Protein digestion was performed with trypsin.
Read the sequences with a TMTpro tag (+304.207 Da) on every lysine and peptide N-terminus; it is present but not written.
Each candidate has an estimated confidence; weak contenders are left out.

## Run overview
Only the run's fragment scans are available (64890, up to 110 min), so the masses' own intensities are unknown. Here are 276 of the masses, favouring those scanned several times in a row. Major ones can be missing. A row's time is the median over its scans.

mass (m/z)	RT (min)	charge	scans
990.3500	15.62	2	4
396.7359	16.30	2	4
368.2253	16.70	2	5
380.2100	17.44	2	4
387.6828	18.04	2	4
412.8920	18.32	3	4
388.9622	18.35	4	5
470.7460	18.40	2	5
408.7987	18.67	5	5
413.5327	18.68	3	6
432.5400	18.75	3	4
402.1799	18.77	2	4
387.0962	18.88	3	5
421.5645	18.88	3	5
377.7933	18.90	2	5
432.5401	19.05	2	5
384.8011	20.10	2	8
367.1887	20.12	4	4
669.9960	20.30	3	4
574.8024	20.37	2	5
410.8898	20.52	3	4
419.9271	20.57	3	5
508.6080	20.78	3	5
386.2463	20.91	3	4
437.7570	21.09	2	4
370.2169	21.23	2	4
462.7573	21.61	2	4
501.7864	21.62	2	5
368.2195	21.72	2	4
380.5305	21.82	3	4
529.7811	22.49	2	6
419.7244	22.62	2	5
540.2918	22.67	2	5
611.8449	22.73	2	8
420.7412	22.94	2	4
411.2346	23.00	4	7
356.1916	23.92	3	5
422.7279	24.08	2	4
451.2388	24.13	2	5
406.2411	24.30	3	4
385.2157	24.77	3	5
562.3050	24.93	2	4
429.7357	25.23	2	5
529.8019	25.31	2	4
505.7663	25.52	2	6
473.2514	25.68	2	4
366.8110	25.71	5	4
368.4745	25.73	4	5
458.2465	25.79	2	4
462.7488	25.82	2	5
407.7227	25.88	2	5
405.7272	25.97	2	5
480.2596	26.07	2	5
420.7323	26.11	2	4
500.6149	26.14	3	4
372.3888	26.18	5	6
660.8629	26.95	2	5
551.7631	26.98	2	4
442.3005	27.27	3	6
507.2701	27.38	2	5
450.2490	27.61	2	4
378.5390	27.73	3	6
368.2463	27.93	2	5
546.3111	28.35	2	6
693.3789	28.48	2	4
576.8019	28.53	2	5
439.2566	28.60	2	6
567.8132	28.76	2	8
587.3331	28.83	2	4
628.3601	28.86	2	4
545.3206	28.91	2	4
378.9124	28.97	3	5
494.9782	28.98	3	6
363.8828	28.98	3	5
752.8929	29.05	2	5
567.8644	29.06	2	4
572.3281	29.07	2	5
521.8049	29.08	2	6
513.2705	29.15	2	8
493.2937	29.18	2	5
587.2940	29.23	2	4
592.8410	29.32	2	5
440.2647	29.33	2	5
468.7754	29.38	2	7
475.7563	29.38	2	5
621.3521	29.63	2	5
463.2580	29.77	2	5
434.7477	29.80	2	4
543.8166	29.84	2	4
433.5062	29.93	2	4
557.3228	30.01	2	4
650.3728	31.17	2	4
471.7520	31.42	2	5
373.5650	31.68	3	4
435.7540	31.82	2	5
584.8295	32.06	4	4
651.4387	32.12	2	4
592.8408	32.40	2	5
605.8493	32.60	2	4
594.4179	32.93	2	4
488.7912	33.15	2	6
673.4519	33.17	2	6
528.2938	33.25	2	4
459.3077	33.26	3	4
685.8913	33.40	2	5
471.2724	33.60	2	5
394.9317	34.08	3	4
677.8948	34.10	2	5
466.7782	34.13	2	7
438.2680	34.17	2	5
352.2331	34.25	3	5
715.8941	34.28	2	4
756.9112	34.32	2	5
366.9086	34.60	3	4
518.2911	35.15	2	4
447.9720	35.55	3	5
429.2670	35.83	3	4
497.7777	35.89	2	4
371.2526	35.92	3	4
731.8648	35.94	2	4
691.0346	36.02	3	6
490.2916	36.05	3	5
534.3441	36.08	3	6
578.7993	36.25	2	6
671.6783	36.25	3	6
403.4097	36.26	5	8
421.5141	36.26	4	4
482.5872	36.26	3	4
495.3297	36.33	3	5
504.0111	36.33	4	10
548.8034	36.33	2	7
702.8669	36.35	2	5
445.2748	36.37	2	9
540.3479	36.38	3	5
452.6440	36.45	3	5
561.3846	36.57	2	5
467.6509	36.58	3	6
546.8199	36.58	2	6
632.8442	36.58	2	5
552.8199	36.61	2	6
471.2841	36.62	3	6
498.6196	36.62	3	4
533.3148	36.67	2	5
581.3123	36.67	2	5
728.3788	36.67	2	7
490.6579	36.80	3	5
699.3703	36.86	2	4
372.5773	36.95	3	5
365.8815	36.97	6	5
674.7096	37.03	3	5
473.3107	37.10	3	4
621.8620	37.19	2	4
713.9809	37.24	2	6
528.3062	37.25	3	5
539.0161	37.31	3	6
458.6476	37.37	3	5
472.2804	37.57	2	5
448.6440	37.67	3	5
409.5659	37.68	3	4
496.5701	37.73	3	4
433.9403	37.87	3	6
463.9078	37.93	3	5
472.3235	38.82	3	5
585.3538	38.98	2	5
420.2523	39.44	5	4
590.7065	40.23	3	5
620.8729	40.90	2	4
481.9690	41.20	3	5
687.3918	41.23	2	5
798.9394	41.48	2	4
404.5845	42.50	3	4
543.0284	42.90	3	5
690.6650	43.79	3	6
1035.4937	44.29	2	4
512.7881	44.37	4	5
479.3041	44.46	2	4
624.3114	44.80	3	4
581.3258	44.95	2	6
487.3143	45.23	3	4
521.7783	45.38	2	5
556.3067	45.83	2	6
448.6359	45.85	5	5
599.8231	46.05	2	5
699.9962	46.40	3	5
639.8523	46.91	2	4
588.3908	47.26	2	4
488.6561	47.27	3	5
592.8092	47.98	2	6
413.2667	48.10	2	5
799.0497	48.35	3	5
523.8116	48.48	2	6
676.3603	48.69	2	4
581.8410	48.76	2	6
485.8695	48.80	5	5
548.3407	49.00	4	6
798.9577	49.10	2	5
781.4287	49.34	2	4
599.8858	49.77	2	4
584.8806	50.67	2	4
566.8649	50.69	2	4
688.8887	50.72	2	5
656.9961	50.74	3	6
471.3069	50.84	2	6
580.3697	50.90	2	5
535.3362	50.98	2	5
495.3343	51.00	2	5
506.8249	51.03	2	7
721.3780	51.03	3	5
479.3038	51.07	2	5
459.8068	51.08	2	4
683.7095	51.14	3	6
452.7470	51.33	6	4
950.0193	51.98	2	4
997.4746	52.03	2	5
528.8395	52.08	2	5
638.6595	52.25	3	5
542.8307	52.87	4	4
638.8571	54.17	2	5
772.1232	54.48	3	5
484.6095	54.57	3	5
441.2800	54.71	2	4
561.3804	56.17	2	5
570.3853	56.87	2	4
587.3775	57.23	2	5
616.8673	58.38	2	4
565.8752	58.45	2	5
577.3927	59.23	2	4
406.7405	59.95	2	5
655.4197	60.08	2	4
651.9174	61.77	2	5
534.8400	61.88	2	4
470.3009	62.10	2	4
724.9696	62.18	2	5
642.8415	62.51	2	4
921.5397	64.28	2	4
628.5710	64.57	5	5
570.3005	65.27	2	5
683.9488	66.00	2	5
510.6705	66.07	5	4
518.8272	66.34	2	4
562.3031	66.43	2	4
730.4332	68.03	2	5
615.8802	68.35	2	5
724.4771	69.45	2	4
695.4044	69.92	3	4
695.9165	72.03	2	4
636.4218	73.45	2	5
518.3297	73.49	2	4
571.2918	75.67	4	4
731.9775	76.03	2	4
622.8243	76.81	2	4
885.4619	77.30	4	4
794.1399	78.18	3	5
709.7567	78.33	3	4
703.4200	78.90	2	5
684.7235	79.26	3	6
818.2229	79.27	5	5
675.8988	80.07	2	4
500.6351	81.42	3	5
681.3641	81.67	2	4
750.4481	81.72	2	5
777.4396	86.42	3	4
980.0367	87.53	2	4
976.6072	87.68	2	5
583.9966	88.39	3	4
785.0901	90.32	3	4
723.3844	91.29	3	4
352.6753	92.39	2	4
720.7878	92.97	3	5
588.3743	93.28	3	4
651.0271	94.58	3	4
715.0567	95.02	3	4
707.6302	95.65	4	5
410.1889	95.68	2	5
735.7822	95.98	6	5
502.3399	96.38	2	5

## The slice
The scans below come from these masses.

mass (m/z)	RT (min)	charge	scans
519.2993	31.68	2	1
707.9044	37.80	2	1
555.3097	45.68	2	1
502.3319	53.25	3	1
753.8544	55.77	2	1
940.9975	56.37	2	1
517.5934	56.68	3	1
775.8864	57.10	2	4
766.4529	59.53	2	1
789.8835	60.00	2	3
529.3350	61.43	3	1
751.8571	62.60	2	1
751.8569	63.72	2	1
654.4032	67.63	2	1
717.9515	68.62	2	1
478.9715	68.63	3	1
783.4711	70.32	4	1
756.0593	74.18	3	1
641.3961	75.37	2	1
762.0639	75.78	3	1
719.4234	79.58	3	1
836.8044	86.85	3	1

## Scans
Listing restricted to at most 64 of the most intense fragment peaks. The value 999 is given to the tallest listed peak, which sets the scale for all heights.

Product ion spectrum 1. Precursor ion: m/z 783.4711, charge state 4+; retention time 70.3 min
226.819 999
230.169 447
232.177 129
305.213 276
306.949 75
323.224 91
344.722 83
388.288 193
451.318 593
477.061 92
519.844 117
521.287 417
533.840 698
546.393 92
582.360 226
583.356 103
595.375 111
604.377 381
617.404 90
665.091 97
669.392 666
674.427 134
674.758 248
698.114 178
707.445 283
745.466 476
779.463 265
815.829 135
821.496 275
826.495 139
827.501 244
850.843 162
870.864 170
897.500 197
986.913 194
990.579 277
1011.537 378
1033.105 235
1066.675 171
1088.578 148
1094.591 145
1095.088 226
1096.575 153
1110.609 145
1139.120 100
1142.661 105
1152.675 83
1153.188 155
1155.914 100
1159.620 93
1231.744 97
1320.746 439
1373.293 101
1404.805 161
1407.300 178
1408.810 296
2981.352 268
Likeliest peptide: TDLKPNTKPLVNIDSMK, probability 0.99
What each peak is: 533.840 b4(2+) | 669.392 y3 | 451.318 y1 | 745.466 b12(3+) | 1320.746 y9 | 521.287 b2 | 604.377 b8(3+) | 1011.537 y6 | 707.445 b11(3+) | 305.213 cleaved tag | 821.496 b14(3+) | 674.758 b10(3+) M+1 | 1033.105 y13(2+) | 582.360 y2 | 897.500 y5 | 1066.675 b4 | 870.864 y15(3+) | 1110.609 y7 | 674.427 b10(3+) | 1231.744 b14(2+) | 546.393 internal LK

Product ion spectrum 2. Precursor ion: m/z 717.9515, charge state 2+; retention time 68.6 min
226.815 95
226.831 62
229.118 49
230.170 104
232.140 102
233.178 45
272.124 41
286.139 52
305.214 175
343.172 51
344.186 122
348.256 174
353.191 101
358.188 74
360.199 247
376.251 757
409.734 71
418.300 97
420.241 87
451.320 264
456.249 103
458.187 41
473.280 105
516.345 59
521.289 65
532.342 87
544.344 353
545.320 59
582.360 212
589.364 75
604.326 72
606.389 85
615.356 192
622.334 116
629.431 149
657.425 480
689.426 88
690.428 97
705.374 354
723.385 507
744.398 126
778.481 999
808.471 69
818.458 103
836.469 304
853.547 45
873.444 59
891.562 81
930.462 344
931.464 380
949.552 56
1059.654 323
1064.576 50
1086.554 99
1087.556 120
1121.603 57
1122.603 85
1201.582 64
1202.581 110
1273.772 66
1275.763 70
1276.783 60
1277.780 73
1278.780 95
Likeliest peptide: APAIPVMK, probability 0.95
What each peak is: 778.481 y4 | 376.251 b1 | 657.425 b4 | 544.344 b3 | 1059.654 y7 | 451.320 y1 | 582.360 y2 | 305.214 cleaved tag | 348.256 a1 | 629.431 a4 | 891.562 y5 | 516.345 a3 | 853.547 b6
Likely co-fragmented peptide: DTTTIIDGVGEEAAIQGR/3 at m/z 717.38, with 232.140 y2 | 360.199 y3 | 473.280 y4 | 521.289 b2 | 615.356 y6 | 622.334 b3 | 723.385 b4 | 744.398 y7 | 836.469 b5 | 873.444 y8 | 930.462 y9 | 949.552 b6 | 1064.576 b7 | 1086.554 y11 | 1121.603 b8 | 1201.582 y12

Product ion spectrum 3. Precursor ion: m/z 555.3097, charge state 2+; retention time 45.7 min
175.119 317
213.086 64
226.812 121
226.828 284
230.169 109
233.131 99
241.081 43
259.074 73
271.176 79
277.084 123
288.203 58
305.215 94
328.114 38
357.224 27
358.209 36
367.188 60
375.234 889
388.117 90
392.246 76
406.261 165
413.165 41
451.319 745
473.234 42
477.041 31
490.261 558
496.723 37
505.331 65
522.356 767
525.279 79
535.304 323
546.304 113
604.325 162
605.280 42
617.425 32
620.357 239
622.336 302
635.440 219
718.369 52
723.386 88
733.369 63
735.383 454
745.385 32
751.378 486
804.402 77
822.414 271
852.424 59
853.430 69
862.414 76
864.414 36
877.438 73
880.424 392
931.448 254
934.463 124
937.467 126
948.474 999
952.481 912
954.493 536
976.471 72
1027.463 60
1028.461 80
Likeliest peptide: SIDDSLR, probability 0.99
What each peak is: 375.234 y3 | 490.261 y4 | 735.383 b4 | 175.119 y1 | 822.414 b5 | 620.357 b3 | 546.304 precursor-H2O(2+) | 305.215 cleaved tag | 271.176 y2-NH3 | 804.402 b5-H2O | 392.246 b1 | 505.331 b2 | 288.203 y2 | 718.369 y6 | 473.234 y4-NH3 | 358.209 y3-NH3 | 357.224 y3-H2O

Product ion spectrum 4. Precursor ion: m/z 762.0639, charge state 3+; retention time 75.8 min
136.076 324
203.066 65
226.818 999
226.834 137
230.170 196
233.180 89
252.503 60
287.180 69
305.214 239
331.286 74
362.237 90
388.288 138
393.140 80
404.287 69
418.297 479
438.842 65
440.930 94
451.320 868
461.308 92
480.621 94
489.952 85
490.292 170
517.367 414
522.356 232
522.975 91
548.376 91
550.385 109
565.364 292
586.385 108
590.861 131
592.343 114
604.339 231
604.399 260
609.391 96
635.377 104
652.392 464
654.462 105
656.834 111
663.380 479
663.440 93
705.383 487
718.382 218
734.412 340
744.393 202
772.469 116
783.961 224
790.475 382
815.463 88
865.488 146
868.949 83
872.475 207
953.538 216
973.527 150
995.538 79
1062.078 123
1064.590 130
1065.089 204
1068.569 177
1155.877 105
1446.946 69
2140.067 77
Likeliest peptide: LVSWYDNETGYSNK, probability 0.99
What each peak is: 451.320 y1 | 418.297 b1 | 652.392 y3 | 517.367 b2 | 790.475 b4 | 136.076 immonium Y | 565.364 y2 | 604.399 b3 | 305.214 cleaved tag | 953.538 b5 | 872.475 y5 | 1068.569 b6 | 973.527 y6 | 772.469 b4-H2O | 586.385 b3-H2O | 635.377 y3-NH3 | 815.463 y4 | 393.140 internal YDN

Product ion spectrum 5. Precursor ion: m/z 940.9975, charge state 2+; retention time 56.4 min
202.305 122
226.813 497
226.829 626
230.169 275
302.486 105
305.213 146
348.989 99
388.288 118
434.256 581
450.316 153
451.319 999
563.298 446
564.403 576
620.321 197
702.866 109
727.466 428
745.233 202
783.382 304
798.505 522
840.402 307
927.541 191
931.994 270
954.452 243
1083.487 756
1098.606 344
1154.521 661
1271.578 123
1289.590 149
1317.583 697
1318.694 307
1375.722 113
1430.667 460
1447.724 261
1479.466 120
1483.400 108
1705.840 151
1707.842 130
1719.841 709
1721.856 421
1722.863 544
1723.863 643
Likeliest peptide: EEGYGNEAYLK, probability 0.99
What each peak is: 451.319 y1 | 1083.487 b7 | 1317.583 b9 | 1154.521 b8 | 434.256 b1 | 564.403 y2 | 798.505 y4 | 1430.667 b10 | 563.298 b2 | 727.466 y3 | 1098.606 y7 | 840.402 b5 | 1318.694 y9 | 783.382 b4 | 931.994 precursor-H2O(2+) | 1447.724 y10 | 954.452 b6 | 620.321 b3 | 927.541 y5 | 1289.590 a9 | 305.213 cleaved tag

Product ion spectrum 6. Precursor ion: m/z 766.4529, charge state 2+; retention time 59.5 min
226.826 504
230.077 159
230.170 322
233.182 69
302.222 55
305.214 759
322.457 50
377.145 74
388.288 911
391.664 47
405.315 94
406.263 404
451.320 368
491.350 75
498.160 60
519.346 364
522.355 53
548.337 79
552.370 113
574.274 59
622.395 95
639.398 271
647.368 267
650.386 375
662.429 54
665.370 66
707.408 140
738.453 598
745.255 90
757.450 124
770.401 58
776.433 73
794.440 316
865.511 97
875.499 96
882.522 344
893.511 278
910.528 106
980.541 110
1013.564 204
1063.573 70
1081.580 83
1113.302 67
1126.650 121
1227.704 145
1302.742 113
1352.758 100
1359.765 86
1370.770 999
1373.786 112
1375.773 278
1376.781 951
Likeliest peptide: TLMGSVSTK, probability 0.99
What each peak is: 305.214 cleaved tag | 406.263 b1 | 650.386 b3 | 451.320 y1 | 519.346 b2 | 882.522 y6 | 794.440 b5 | 893.511 b6 | 639.398 y3 | 1013.564 y7 | 707.408 b4 | 757.450 precursor-H2O(2+) | 1126.650 y8 | 552.370 y2 | 980.541 b7 | 865.511 a6 | 875.499 b6-H2O | 622.395 a3 | 1081.580 b8 | 491.350 a2 | 776.433 b5-H2O | 1063.573 b8-H2O

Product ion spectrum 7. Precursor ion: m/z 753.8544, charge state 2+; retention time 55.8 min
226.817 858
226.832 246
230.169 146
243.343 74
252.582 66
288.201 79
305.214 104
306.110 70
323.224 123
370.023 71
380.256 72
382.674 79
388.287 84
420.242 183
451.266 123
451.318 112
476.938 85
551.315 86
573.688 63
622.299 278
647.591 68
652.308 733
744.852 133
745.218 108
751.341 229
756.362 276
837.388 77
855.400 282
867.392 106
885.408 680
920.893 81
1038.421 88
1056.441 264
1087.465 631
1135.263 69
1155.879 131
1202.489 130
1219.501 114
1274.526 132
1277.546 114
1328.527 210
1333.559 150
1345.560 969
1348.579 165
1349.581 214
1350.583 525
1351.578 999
Likeliest peptide: DSDEDW(+3.99)YLR, probability 0.85
What each peak is: 885.408 y6 | 1087.465 y8 | 622.299 b3 | 756.362 y5 | 1056.441 b6 | 751.341 b4 | 420.242 b1 | 744.852 precursor-H2O(2+) | 451.266 y3 | 1219.501 b7 | 867.392 y6-H2O | 305.214 cleaved tag | 1038.421 b6-H2O | 288.201 y2

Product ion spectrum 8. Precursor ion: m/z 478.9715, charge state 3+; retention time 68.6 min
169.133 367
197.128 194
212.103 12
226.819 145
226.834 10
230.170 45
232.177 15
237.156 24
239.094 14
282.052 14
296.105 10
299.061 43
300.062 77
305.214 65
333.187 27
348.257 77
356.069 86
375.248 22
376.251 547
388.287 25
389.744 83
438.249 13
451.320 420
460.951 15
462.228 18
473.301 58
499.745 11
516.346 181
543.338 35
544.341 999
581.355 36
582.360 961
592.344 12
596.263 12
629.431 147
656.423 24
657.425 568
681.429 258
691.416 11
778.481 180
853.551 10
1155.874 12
Same neutral mass as scan 2, in a different charge state and at about the same time. The peaks in common include scan 2's b1, b3, b4, b6, y1, y2 and y4.
Likeliest peptide: APAIPVMK, probability 0.99
What each peak is: 544.341 b3 | 582.360 y2 | 657.425 b4 | 376.251 b1 | 451.320 y1 | 169.133 internal PV-CO | 681.429 y3 | 197.128 internal PV | 516.346 a3 | 778.481 y4 | 629.431 a4 | 389.744 y4(2+) | 348.257 a1 | 305.214 cleaved tag | 473.301 b2 | 853.551 b6

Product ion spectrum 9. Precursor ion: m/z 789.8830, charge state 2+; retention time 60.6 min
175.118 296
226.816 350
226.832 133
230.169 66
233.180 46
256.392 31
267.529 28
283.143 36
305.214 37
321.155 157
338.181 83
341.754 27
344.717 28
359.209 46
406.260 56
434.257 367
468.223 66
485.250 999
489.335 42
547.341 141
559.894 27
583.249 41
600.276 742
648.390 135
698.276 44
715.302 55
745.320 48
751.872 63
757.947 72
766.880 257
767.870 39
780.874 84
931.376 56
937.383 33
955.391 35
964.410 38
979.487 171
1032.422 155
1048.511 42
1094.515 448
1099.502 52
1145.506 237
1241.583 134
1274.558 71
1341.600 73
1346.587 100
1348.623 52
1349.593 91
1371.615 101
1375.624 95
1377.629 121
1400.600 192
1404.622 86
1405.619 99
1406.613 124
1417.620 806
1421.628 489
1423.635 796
Likeliest peptide: EITS(+27.99)TDDFYR, probability 0.55; alternatively EITST(+27.99)DDFYR, probability 0.30
What each peak is for the leading candidate: 485.250 y3 | 600.276 y4 | 1094.515 b7 | 434.257 b1 | 175.118 y1 | 1145.506 y9 | 979.487 b6 | 321.155 y2-NH3 | 1032.422 y8 | 547.341 b2 | 648.390 b3 | 1241.583 b8 | 780.874 precursor-H2O(2+) | 338.181 y2 | 468.223 y3-NH3 | 931.376 y7 | 406.260 a1 | 715.302 y5 | 698.276 y5-NH3 | 583.249 y4-NH3 | 305.214 cleaved tag

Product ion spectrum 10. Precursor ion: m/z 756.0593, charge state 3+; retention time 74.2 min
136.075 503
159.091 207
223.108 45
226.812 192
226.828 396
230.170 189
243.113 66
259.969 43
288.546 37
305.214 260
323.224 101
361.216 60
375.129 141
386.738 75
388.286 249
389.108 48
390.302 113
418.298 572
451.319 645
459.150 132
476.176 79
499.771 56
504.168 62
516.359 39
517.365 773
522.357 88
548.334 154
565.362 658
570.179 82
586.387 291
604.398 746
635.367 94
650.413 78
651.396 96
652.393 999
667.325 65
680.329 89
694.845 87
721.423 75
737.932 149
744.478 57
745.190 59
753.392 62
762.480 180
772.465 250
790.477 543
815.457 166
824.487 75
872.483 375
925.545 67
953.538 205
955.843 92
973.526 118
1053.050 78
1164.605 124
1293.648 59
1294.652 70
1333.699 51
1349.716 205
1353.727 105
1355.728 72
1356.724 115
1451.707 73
Relative to scan 4, this peptide measures about 18.01 Da lighter. The peaks in common include scan 4's b4, b5, y1, y2, y3, y4, y5 and y6.
Likeliest peptide: LVSWYD(-18.01)NETGYSNK, probability 0.85
What each peak is: 652.393 y3 | 517.365 b2 | 604.398 b3 | 565.362 y2 | 451.319 y1 | 418.298 b1 | 790.477 b4 | 136.075 immonium Y | 872.483 y5 | 586.387 b3-H2O | 305.214 cleaved tag | 772.465 b4-H2O | 159.091 immonium W | 953.538 b5 | 762.480 a4 | 815.457 y4 | 548.334 y2-NH3 | 375.129 internal YD(-18.01)N | 1164.605 b7 | 973.526 y6 | 390.302 a1 | 635.367 y3-NH3 | 1451.707 b10 | 1294.652 b8 M+1 | 925.545 a5 | 504.168 internal YD(-18.01)NE | 1293.648 b8

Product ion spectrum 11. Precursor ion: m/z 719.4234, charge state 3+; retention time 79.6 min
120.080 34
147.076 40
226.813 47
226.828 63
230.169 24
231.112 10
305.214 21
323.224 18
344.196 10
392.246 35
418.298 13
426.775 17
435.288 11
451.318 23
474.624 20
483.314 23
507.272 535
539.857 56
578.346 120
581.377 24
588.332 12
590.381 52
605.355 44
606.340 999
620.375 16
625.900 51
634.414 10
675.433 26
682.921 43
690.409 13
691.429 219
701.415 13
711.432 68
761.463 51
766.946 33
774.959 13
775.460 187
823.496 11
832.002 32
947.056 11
Likeliest peptide: KDLLTANGQIFTVQ, probability 0.99
What each peak is: 775.460 b9(2+) | 711.432 b8(2+) | 539.857 b4(2+) | 590.381 b5(2+) | 625.900 b6(2+) | 682.921 b7(2+) | 147.076 y1 | 120.080 immonium F | 766.946 b9-NH3(2+) | 832.002 b10(2+) | 581.377 b5-H2O(2+) | 483.314 b3(2+) | 305.214 cleaved tag | 426.775 b2(2+) | 947.056 b12-H2O(2+) | 823.496 b10-NH3(2+)

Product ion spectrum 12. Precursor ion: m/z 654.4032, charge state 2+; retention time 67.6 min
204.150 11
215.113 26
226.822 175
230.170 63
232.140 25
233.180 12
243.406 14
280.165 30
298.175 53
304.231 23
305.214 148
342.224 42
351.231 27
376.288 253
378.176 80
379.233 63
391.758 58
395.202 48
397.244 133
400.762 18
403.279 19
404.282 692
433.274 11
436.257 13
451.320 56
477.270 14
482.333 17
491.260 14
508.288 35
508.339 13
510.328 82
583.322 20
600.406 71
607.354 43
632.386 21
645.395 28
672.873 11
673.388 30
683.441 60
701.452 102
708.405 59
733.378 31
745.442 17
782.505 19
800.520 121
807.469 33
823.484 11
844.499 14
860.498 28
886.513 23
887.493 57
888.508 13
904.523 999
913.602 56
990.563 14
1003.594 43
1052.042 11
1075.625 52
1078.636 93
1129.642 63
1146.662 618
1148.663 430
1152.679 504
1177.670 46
Likeliest peptide: VPVTVIYGR, probability 0.99
What each peak is: 904.523 y8 | 404.282 b1 | 376.288 a1 | 305.214 cleaved tag | 397.244 internal PVTV | 800.520 b5 | 701.452 b4 | 510.328 internal PVTVI | 378.176 y3-NH3 | 600.406 b3 | 683.441 b4-H2O | 708.405 y6 | 887.493 y8-NH3 | 913.602 b6 | 298.175 internal PVT | 395.202 y3 | 607.354 y5 | 508.288 y4 | 807.469 y7 | 280.165 internal PVT-H2O | 673.388 internal PVTVIY | 645.395 precursor-H2O(2+) | 215.113 y2-NH3 | 232.140 y2 | 886.513 y8-H2O | 782.505 b5-H2O | 477.270 internal TVIY | 491.260 y4-NH3

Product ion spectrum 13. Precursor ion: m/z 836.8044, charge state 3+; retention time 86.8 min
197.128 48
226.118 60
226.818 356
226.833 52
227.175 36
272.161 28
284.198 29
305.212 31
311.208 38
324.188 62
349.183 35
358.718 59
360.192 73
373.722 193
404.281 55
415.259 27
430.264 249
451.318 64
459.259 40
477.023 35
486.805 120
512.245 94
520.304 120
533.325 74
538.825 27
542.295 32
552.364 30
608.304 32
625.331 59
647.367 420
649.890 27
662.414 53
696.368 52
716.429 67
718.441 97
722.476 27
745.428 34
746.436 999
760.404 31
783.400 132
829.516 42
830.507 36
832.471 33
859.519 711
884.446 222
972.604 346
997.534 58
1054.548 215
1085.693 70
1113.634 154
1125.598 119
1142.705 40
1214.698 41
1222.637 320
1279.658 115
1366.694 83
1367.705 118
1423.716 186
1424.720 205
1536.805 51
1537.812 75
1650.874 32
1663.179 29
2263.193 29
Likeliest peptide: VENVIIIGSGPAGLTSAIYSSR, probability 0.99
What each peak is: 746.436 b4 | 859.519 b5 | 647.367 b3 | 972.604 b6 | 1222.637 y12 | 884.446 y8 | 1054.548 y10 | 1424.720 y15 M+1 | 1423.716 y15 | 783.400 y7 | 1125.598 y11 | 1367.705 y14 M+1 | 1279.658 y13 | 718.441 a4 | 512.245 y4 | 1366.694 y14 | 1537.812 y16 M+1 | 533.325 b2 | 1085.693 b7 | 226.118 internal GPA | 625.331 y5 | 997.534 y9 | 404.281 b1 | 696.368 y6 | 1536.805 y16 | 1142.705 b8 | 227.175 internal II | 349.183 y3 | 608.304 y5-NH3 | 305.212 cleaved tag | 284.198 internal IIG | 272.161 internal GLT

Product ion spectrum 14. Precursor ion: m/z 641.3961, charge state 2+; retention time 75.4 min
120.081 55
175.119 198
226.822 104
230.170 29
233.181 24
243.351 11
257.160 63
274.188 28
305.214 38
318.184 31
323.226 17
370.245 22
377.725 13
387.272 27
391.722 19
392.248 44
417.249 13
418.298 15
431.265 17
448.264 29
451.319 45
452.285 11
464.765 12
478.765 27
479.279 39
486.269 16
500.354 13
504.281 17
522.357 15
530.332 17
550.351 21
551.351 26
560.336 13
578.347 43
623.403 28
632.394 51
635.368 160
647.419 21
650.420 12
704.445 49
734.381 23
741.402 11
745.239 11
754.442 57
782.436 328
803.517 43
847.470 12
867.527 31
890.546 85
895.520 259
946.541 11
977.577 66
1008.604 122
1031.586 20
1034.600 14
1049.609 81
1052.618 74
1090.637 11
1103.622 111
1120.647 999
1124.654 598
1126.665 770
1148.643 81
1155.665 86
Likeliest peptide: SSVGFLIVR, probability 0.99
What each peak is: 782.436 b5 | 895.520 b6 | 175.119 y1 | 635.368 b4 | 1008.604 b7 | 890.546 y8 | 257.160 y2-NH3 | 754.442 a5 | 120.081 immonium F | 632.394 precursor-H2O(2+) | 704.445 y6 | 392.248 b1 | 803.517 y7 | 578.347 b3 | 479.279 b2 | 305.214 cleaved tag | 867.527 a6 | 274.188 y2 | 387.272 y3 | 370.245 y3-NH3 | 647.419 y5 | 550.351 a3 | 431.265 internal GFLI | 417.249 internal VGFL | 500.354 y4 | 560.336 b3-H2O

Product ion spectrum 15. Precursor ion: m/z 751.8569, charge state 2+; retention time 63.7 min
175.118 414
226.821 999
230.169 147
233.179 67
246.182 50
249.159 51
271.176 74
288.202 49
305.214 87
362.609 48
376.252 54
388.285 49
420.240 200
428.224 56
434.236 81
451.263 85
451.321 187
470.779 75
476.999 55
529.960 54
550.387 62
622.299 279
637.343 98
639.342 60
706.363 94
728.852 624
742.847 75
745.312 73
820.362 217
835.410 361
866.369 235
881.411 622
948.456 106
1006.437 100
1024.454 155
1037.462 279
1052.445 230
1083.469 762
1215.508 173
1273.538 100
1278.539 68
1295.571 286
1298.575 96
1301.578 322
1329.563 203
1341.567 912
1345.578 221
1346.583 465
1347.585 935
Compared with scan 7, this peptide measures about 4.00 Da lighter. The peaks in common include scan 7's b1, b3, y2 and y3. Moved by the same mass: that scan's b6 to 1052.445, b7 to 1215.508, y6 to 881.411, y8 to 1083.469.
Likeliest peptide: DSDEDWYLR, probability 0.99
What each peak is: 1083.469 y8 | 881.411 y6 | 175.118 y1 | 622.299 b3 | 866.369 b5 | 1052.445 b6 | 420.240 b1 | 1215.508 b7 | 1024.454 a6 | 637.343 y4 | 305.214 cleaved tag | 451.263 y3 | 434.236 y3-NH3 | 742.847 precursor-H2O(2+) | 271.176 y2-NH3 | 288.202 y2

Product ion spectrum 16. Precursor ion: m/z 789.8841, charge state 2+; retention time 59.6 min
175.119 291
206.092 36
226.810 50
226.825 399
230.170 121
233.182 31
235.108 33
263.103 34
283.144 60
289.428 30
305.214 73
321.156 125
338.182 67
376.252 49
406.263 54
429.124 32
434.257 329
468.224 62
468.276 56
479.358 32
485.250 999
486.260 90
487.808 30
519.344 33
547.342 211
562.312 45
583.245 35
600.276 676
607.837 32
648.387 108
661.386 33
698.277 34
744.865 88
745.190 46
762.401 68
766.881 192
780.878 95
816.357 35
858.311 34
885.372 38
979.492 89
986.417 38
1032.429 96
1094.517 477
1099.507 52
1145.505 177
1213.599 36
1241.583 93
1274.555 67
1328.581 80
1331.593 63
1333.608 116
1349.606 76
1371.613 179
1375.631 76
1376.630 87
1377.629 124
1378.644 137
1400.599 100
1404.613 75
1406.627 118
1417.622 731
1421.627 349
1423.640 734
Likeliest peptide: EITS(+27.99)TDDFYR, probability 0.70; alternatively EIT(+27.99)STDDFYR, probability 0.10; alternatively EITST(+27.99)DDFYR, probability 0.05
What each peak is for the leading candidate: 485.250 y3 | 600.276 y4 | 1094.517 b7 | 434.257 b1 | 175.119 y1 | 547.342 b2 | 1145.505 y9 | 321.156 y2-NH3 | 648.387 b3 | 1032.429 y8 | 780.878 precursor-H2O(2+) | 1241.583 b8 | 979.492 b6 | 305.214 cleaved tag | 338.182 y2 | 468.224 y3-NH3 | 406.263 a1 | 816.357 y6 | 583.245 y4-NH3 | 698.277 y5-NH3 | 263.103 internal DF | 519.344 a2 | 235.108 internal DF-CO

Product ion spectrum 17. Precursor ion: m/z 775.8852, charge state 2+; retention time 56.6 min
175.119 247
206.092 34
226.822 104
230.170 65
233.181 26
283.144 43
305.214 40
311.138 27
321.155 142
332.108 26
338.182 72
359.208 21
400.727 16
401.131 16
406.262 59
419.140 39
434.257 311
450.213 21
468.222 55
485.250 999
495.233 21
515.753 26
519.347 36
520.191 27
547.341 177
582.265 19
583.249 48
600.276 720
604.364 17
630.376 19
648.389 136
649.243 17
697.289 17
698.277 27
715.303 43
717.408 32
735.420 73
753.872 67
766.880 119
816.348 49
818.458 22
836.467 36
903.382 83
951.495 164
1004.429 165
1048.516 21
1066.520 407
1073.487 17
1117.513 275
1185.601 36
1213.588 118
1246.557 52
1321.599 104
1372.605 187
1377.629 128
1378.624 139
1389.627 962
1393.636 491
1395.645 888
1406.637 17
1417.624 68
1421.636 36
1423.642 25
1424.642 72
Likeliest peptide: EITSTDDFYR, probability 0.99
What each peak is: 485.250 y3 | 600.276 y4 | 1066.520 b7 | 434.257 b1 | 1117.513 y9 | 175.119 y1 | 547.341 b2 | 1004.429 y8 | 951.495 b6 | 321.155 y2-NH3 | 648.389 b3 | 766.880 precursor-H2O(2+) | 1213.588 b8 | 903.382 y7 | 735.420 b4 | 338.182 y2 | 406.262 a1 | 468.222 y3-NH3 | 816.348 y6 | 583.249 y4-NH3 | 715.303 y5 | 283.144 internal FY-CO | 305.214 cleaved tag | 419.140 internal STDD | 1185.601 a8 | 836.467 b5 | 519.347 a2 | 717.408 b4-H2O | 311.138 internal FY | 698.277 y5-NH3 | 332.108 internal TDD | 818.458 b5-H2O | 1048.516 b7-H2O | 582.265 y4-H2O | 630.376 b3-H2O | 697.289 y5-H2O

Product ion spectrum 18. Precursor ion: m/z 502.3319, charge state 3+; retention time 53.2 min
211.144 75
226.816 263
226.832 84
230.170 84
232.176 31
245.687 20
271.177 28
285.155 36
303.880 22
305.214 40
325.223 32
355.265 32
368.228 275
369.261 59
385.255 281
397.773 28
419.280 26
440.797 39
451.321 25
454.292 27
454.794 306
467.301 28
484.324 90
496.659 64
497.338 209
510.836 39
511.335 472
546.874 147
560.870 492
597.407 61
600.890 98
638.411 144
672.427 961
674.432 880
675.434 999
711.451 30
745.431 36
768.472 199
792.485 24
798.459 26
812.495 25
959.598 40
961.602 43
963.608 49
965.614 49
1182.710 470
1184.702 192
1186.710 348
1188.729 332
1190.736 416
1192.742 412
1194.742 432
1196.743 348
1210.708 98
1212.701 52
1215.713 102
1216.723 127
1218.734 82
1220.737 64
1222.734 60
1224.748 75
Likeliest peptide: KGNIVPLR, probability 0.99
What each peak is: 560.870 b5(2+) | 511.335 b4(2+) | 454.794 b3(2+) | 385.255 y3 | 368.228 y3-NH3 | 768.472 y7 | 484.324 y4 | 496.659 precursor-NH3(3+) | 597.407 y5 | 369.261 b1(2+) | 305.214 cleaved tag | 285.155 internal GNI | 711.451 y6 | 397.773 b2(2+) | 467.301 y4-NH3 | 271.177 y2-NH3

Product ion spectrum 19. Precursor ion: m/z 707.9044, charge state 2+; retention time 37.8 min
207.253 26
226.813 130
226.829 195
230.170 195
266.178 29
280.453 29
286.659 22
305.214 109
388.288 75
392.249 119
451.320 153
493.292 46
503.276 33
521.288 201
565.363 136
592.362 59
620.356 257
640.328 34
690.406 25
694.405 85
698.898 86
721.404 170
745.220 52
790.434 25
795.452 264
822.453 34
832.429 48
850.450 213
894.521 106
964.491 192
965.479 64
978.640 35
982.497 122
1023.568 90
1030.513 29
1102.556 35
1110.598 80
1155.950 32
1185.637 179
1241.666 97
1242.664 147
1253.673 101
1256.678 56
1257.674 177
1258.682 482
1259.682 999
Likeliest peptide: SQ(+0.98)VTENK, probability 0.99
What each peak is: 795.452 y4 | 620.356 b3 | 850.450 b5 | 521.288 b2 | 964.491 b6 | 721.404 b4 | 451.320 y1 | 565.363 y2 | 392.249 b1 | 305.214 cleaved tag | 894.521 y5 | 1023.568 y6 | 698.898 precursor-H2O(2+) | 694.405 y3 | 592.362 a3 | 832.429 b5-H2O | 493.292 a2 | 822.453 a5 | 503.276 b2-H2O

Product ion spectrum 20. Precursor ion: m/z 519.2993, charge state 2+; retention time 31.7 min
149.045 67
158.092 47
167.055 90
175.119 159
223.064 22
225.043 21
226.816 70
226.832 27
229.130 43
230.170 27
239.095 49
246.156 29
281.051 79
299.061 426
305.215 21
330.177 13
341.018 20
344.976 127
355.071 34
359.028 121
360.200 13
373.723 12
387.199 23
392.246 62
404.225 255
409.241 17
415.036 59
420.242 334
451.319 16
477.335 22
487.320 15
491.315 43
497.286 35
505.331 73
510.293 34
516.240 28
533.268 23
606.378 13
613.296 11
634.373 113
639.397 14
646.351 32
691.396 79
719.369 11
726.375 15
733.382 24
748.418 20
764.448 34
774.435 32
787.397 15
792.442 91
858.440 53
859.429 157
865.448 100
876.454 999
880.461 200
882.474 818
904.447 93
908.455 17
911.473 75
Likeliest peptide: SIEGTAR, probability 0.99
What each peak is: 404.225 y4 | 175.119 y1 | 634.373 b3 | 792.442 b5 | 691.396 b4 | 505.331 b2 | 392.246 b1 | 158.092 y1-NH3 | 229.130 y2-NH3 | 510.293 precursor-H2O(2+) | 764.448 a5 | 646.351 y6 | 774.435 b5-H2O | 246.156 y2 | 516.240 y5-NH3 | 533.268 y5 | 387.199 y4-NH3 | 477.335 a2 | 305.215 cleaved tag | 487.320 b2-H2O | 606.378 a3 | 330.177 y3-NH3

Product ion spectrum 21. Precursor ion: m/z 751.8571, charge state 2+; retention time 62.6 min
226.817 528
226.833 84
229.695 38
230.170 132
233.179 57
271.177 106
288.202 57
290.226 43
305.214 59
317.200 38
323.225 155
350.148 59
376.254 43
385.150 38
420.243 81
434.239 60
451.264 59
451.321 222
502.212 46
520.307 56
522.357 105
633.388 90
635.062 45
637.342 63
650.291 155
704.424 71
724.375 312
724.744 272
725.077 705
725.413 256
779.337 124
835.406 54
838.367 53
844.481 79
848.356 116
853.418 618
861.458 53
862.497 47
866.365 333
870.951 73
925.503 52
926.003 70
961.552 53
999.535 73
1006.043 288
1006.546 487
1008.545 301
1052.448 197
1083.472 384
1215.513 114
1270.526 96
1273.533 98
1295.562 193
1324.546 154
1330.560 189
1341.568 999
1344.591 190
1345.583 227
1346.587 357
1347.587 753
Same precursor as scan 15. Recurring here: scan 15's b1, b5, b6, b7, y2, y3, y4 and y8.
Likeliest peptide: DSDEDWYLR, probability 0.90
What each peak is: 1083.472 y8 | 866.365 b5 | 1052.448 b6 | 848.356 b5-H2O | 1215.513 b7 | 271.177 y2-NH3 | 420.243 b1 | 637.342 y4 | 434.239 y3-NH3 | 451.264 y3 | 305.214 cleaved tag | 288.202 y2 | 838.367 a5

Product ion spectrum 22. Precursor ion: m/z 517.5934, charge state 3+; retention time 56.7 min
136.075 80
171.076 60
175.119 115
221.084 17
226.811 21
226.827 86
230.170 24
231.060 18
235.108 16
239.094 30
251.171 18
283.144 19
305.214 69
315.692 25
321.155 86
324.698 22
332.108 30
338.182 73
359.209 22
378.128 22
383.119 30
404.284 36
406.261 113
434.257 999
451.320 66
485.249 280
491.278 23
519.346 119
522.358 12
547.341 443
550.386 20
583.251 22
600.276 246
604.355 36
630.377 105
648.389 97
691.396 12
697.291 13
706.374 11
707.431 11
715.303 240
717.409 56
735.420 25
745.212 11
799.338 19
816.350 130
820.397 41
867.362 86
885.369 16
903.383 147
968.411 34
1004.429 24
Same neutral mass as scan 17, in a different charge state and at about the same time. The peaks in common include scan 17's y1, y2, y3, y4, y5, y6, y7 and y8.
Likeliest peptide: EITSTDDFYR, probability 0.99
What each peak is: 434.257 b1 | 547.341 b2 | 485.249 y3 | 600.276 y4 | 715.303 y5 | 903.383 y7 | 816.350 y6 | 519.346 a2 | 175.119 y1 | 406.261 a1 | 630.377 b3-H2O | 648.389 b3 | 321.155 y2-NH3 | 136.075 immonium Y | 338.182 y2 | 305.214 cleaved tag | 717.409 b4-H2O | 332.108 internal TDD | 735.420 b4 | 1004.429 y8 | 378.128 internal DDF | 583.251 y4-NH3 | 231.060 internal DD | 885.369 y7-H2O | 697.291 y5-H2O

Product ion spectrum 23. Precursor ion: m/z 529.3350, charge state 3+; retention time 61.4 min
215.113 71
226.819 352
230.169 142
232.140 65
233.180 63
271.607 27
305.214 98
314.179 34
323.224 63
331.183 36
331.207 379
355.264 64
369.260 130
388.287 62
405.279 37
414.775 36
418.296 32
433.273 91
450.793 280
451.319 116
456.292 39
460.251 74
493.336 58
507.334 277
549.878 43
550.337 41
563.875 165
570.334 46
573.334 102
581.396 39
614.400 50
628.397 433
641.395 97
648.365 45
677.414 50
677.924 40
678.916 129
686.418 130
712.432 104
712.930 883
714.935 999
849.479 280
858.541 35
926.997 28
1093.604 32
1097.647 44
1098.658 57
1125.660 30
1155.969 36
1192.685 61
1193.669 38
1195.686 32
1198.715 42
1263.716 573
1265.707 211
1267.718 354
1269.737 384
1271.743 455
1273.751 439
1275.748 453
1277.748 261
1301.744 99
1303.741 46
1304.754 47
Likeliest peptide: KYLIEVGR, probability 0.99
What each peak is: 628.397 b5(2+) | 331.207 y3 | 450.793 b2(2+) | 849.479 y7 | 507.334 b3(2+) | 563.875 b4(2+) | 686.418 y6 | 369.260 b1(2+) | 573.334 y5 | 305.214 cleaved tag | 460.251 y4 | 215.113 y2-NH3 | 232.140 y2 | 677.924 b6(2+) | 314.179 y3-NH3

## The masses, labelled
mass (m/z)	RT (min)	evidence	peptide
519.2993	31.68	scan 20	SIEGTAR
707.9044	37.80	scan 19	SQ(+0.98)VTENK
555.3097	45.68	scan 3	SIDDSLR
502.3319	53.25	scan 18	KGNIVPLR
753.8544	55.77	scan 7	DSDEDW(+3.99)YLR
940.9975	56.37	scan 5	EEGYGNEAYLK
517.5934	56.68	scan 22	EITSTDDFYR
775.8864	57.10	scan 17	EITSTDDFYR
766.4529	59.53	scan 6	TLMGSVSTK
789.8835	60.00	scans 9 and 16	EITS(+27.99)TDDFYR (site uncertain)
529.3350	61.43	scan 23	KYLIEVGR
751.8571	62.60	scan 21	DSDEDWYLR
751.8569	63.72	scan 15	DSDEDWYLR
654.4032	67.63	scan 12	VPVTVIYGR
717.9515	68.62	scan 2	APAIPVMK
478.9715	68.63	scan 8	APAIPVMK
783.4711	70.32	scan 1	TDLKPNTKPLVNIDSMK
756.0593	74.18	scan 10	LVSWYD(-18.01)NETGYSNK
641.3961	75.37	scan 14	SSVGFLIVR
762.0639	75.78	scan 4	LVSWYDNETGYSNK
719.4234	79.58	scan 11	KDLLTANGQIFTVQ
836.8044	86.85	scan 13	VENVIIIGSGPAGLTSAIYSSR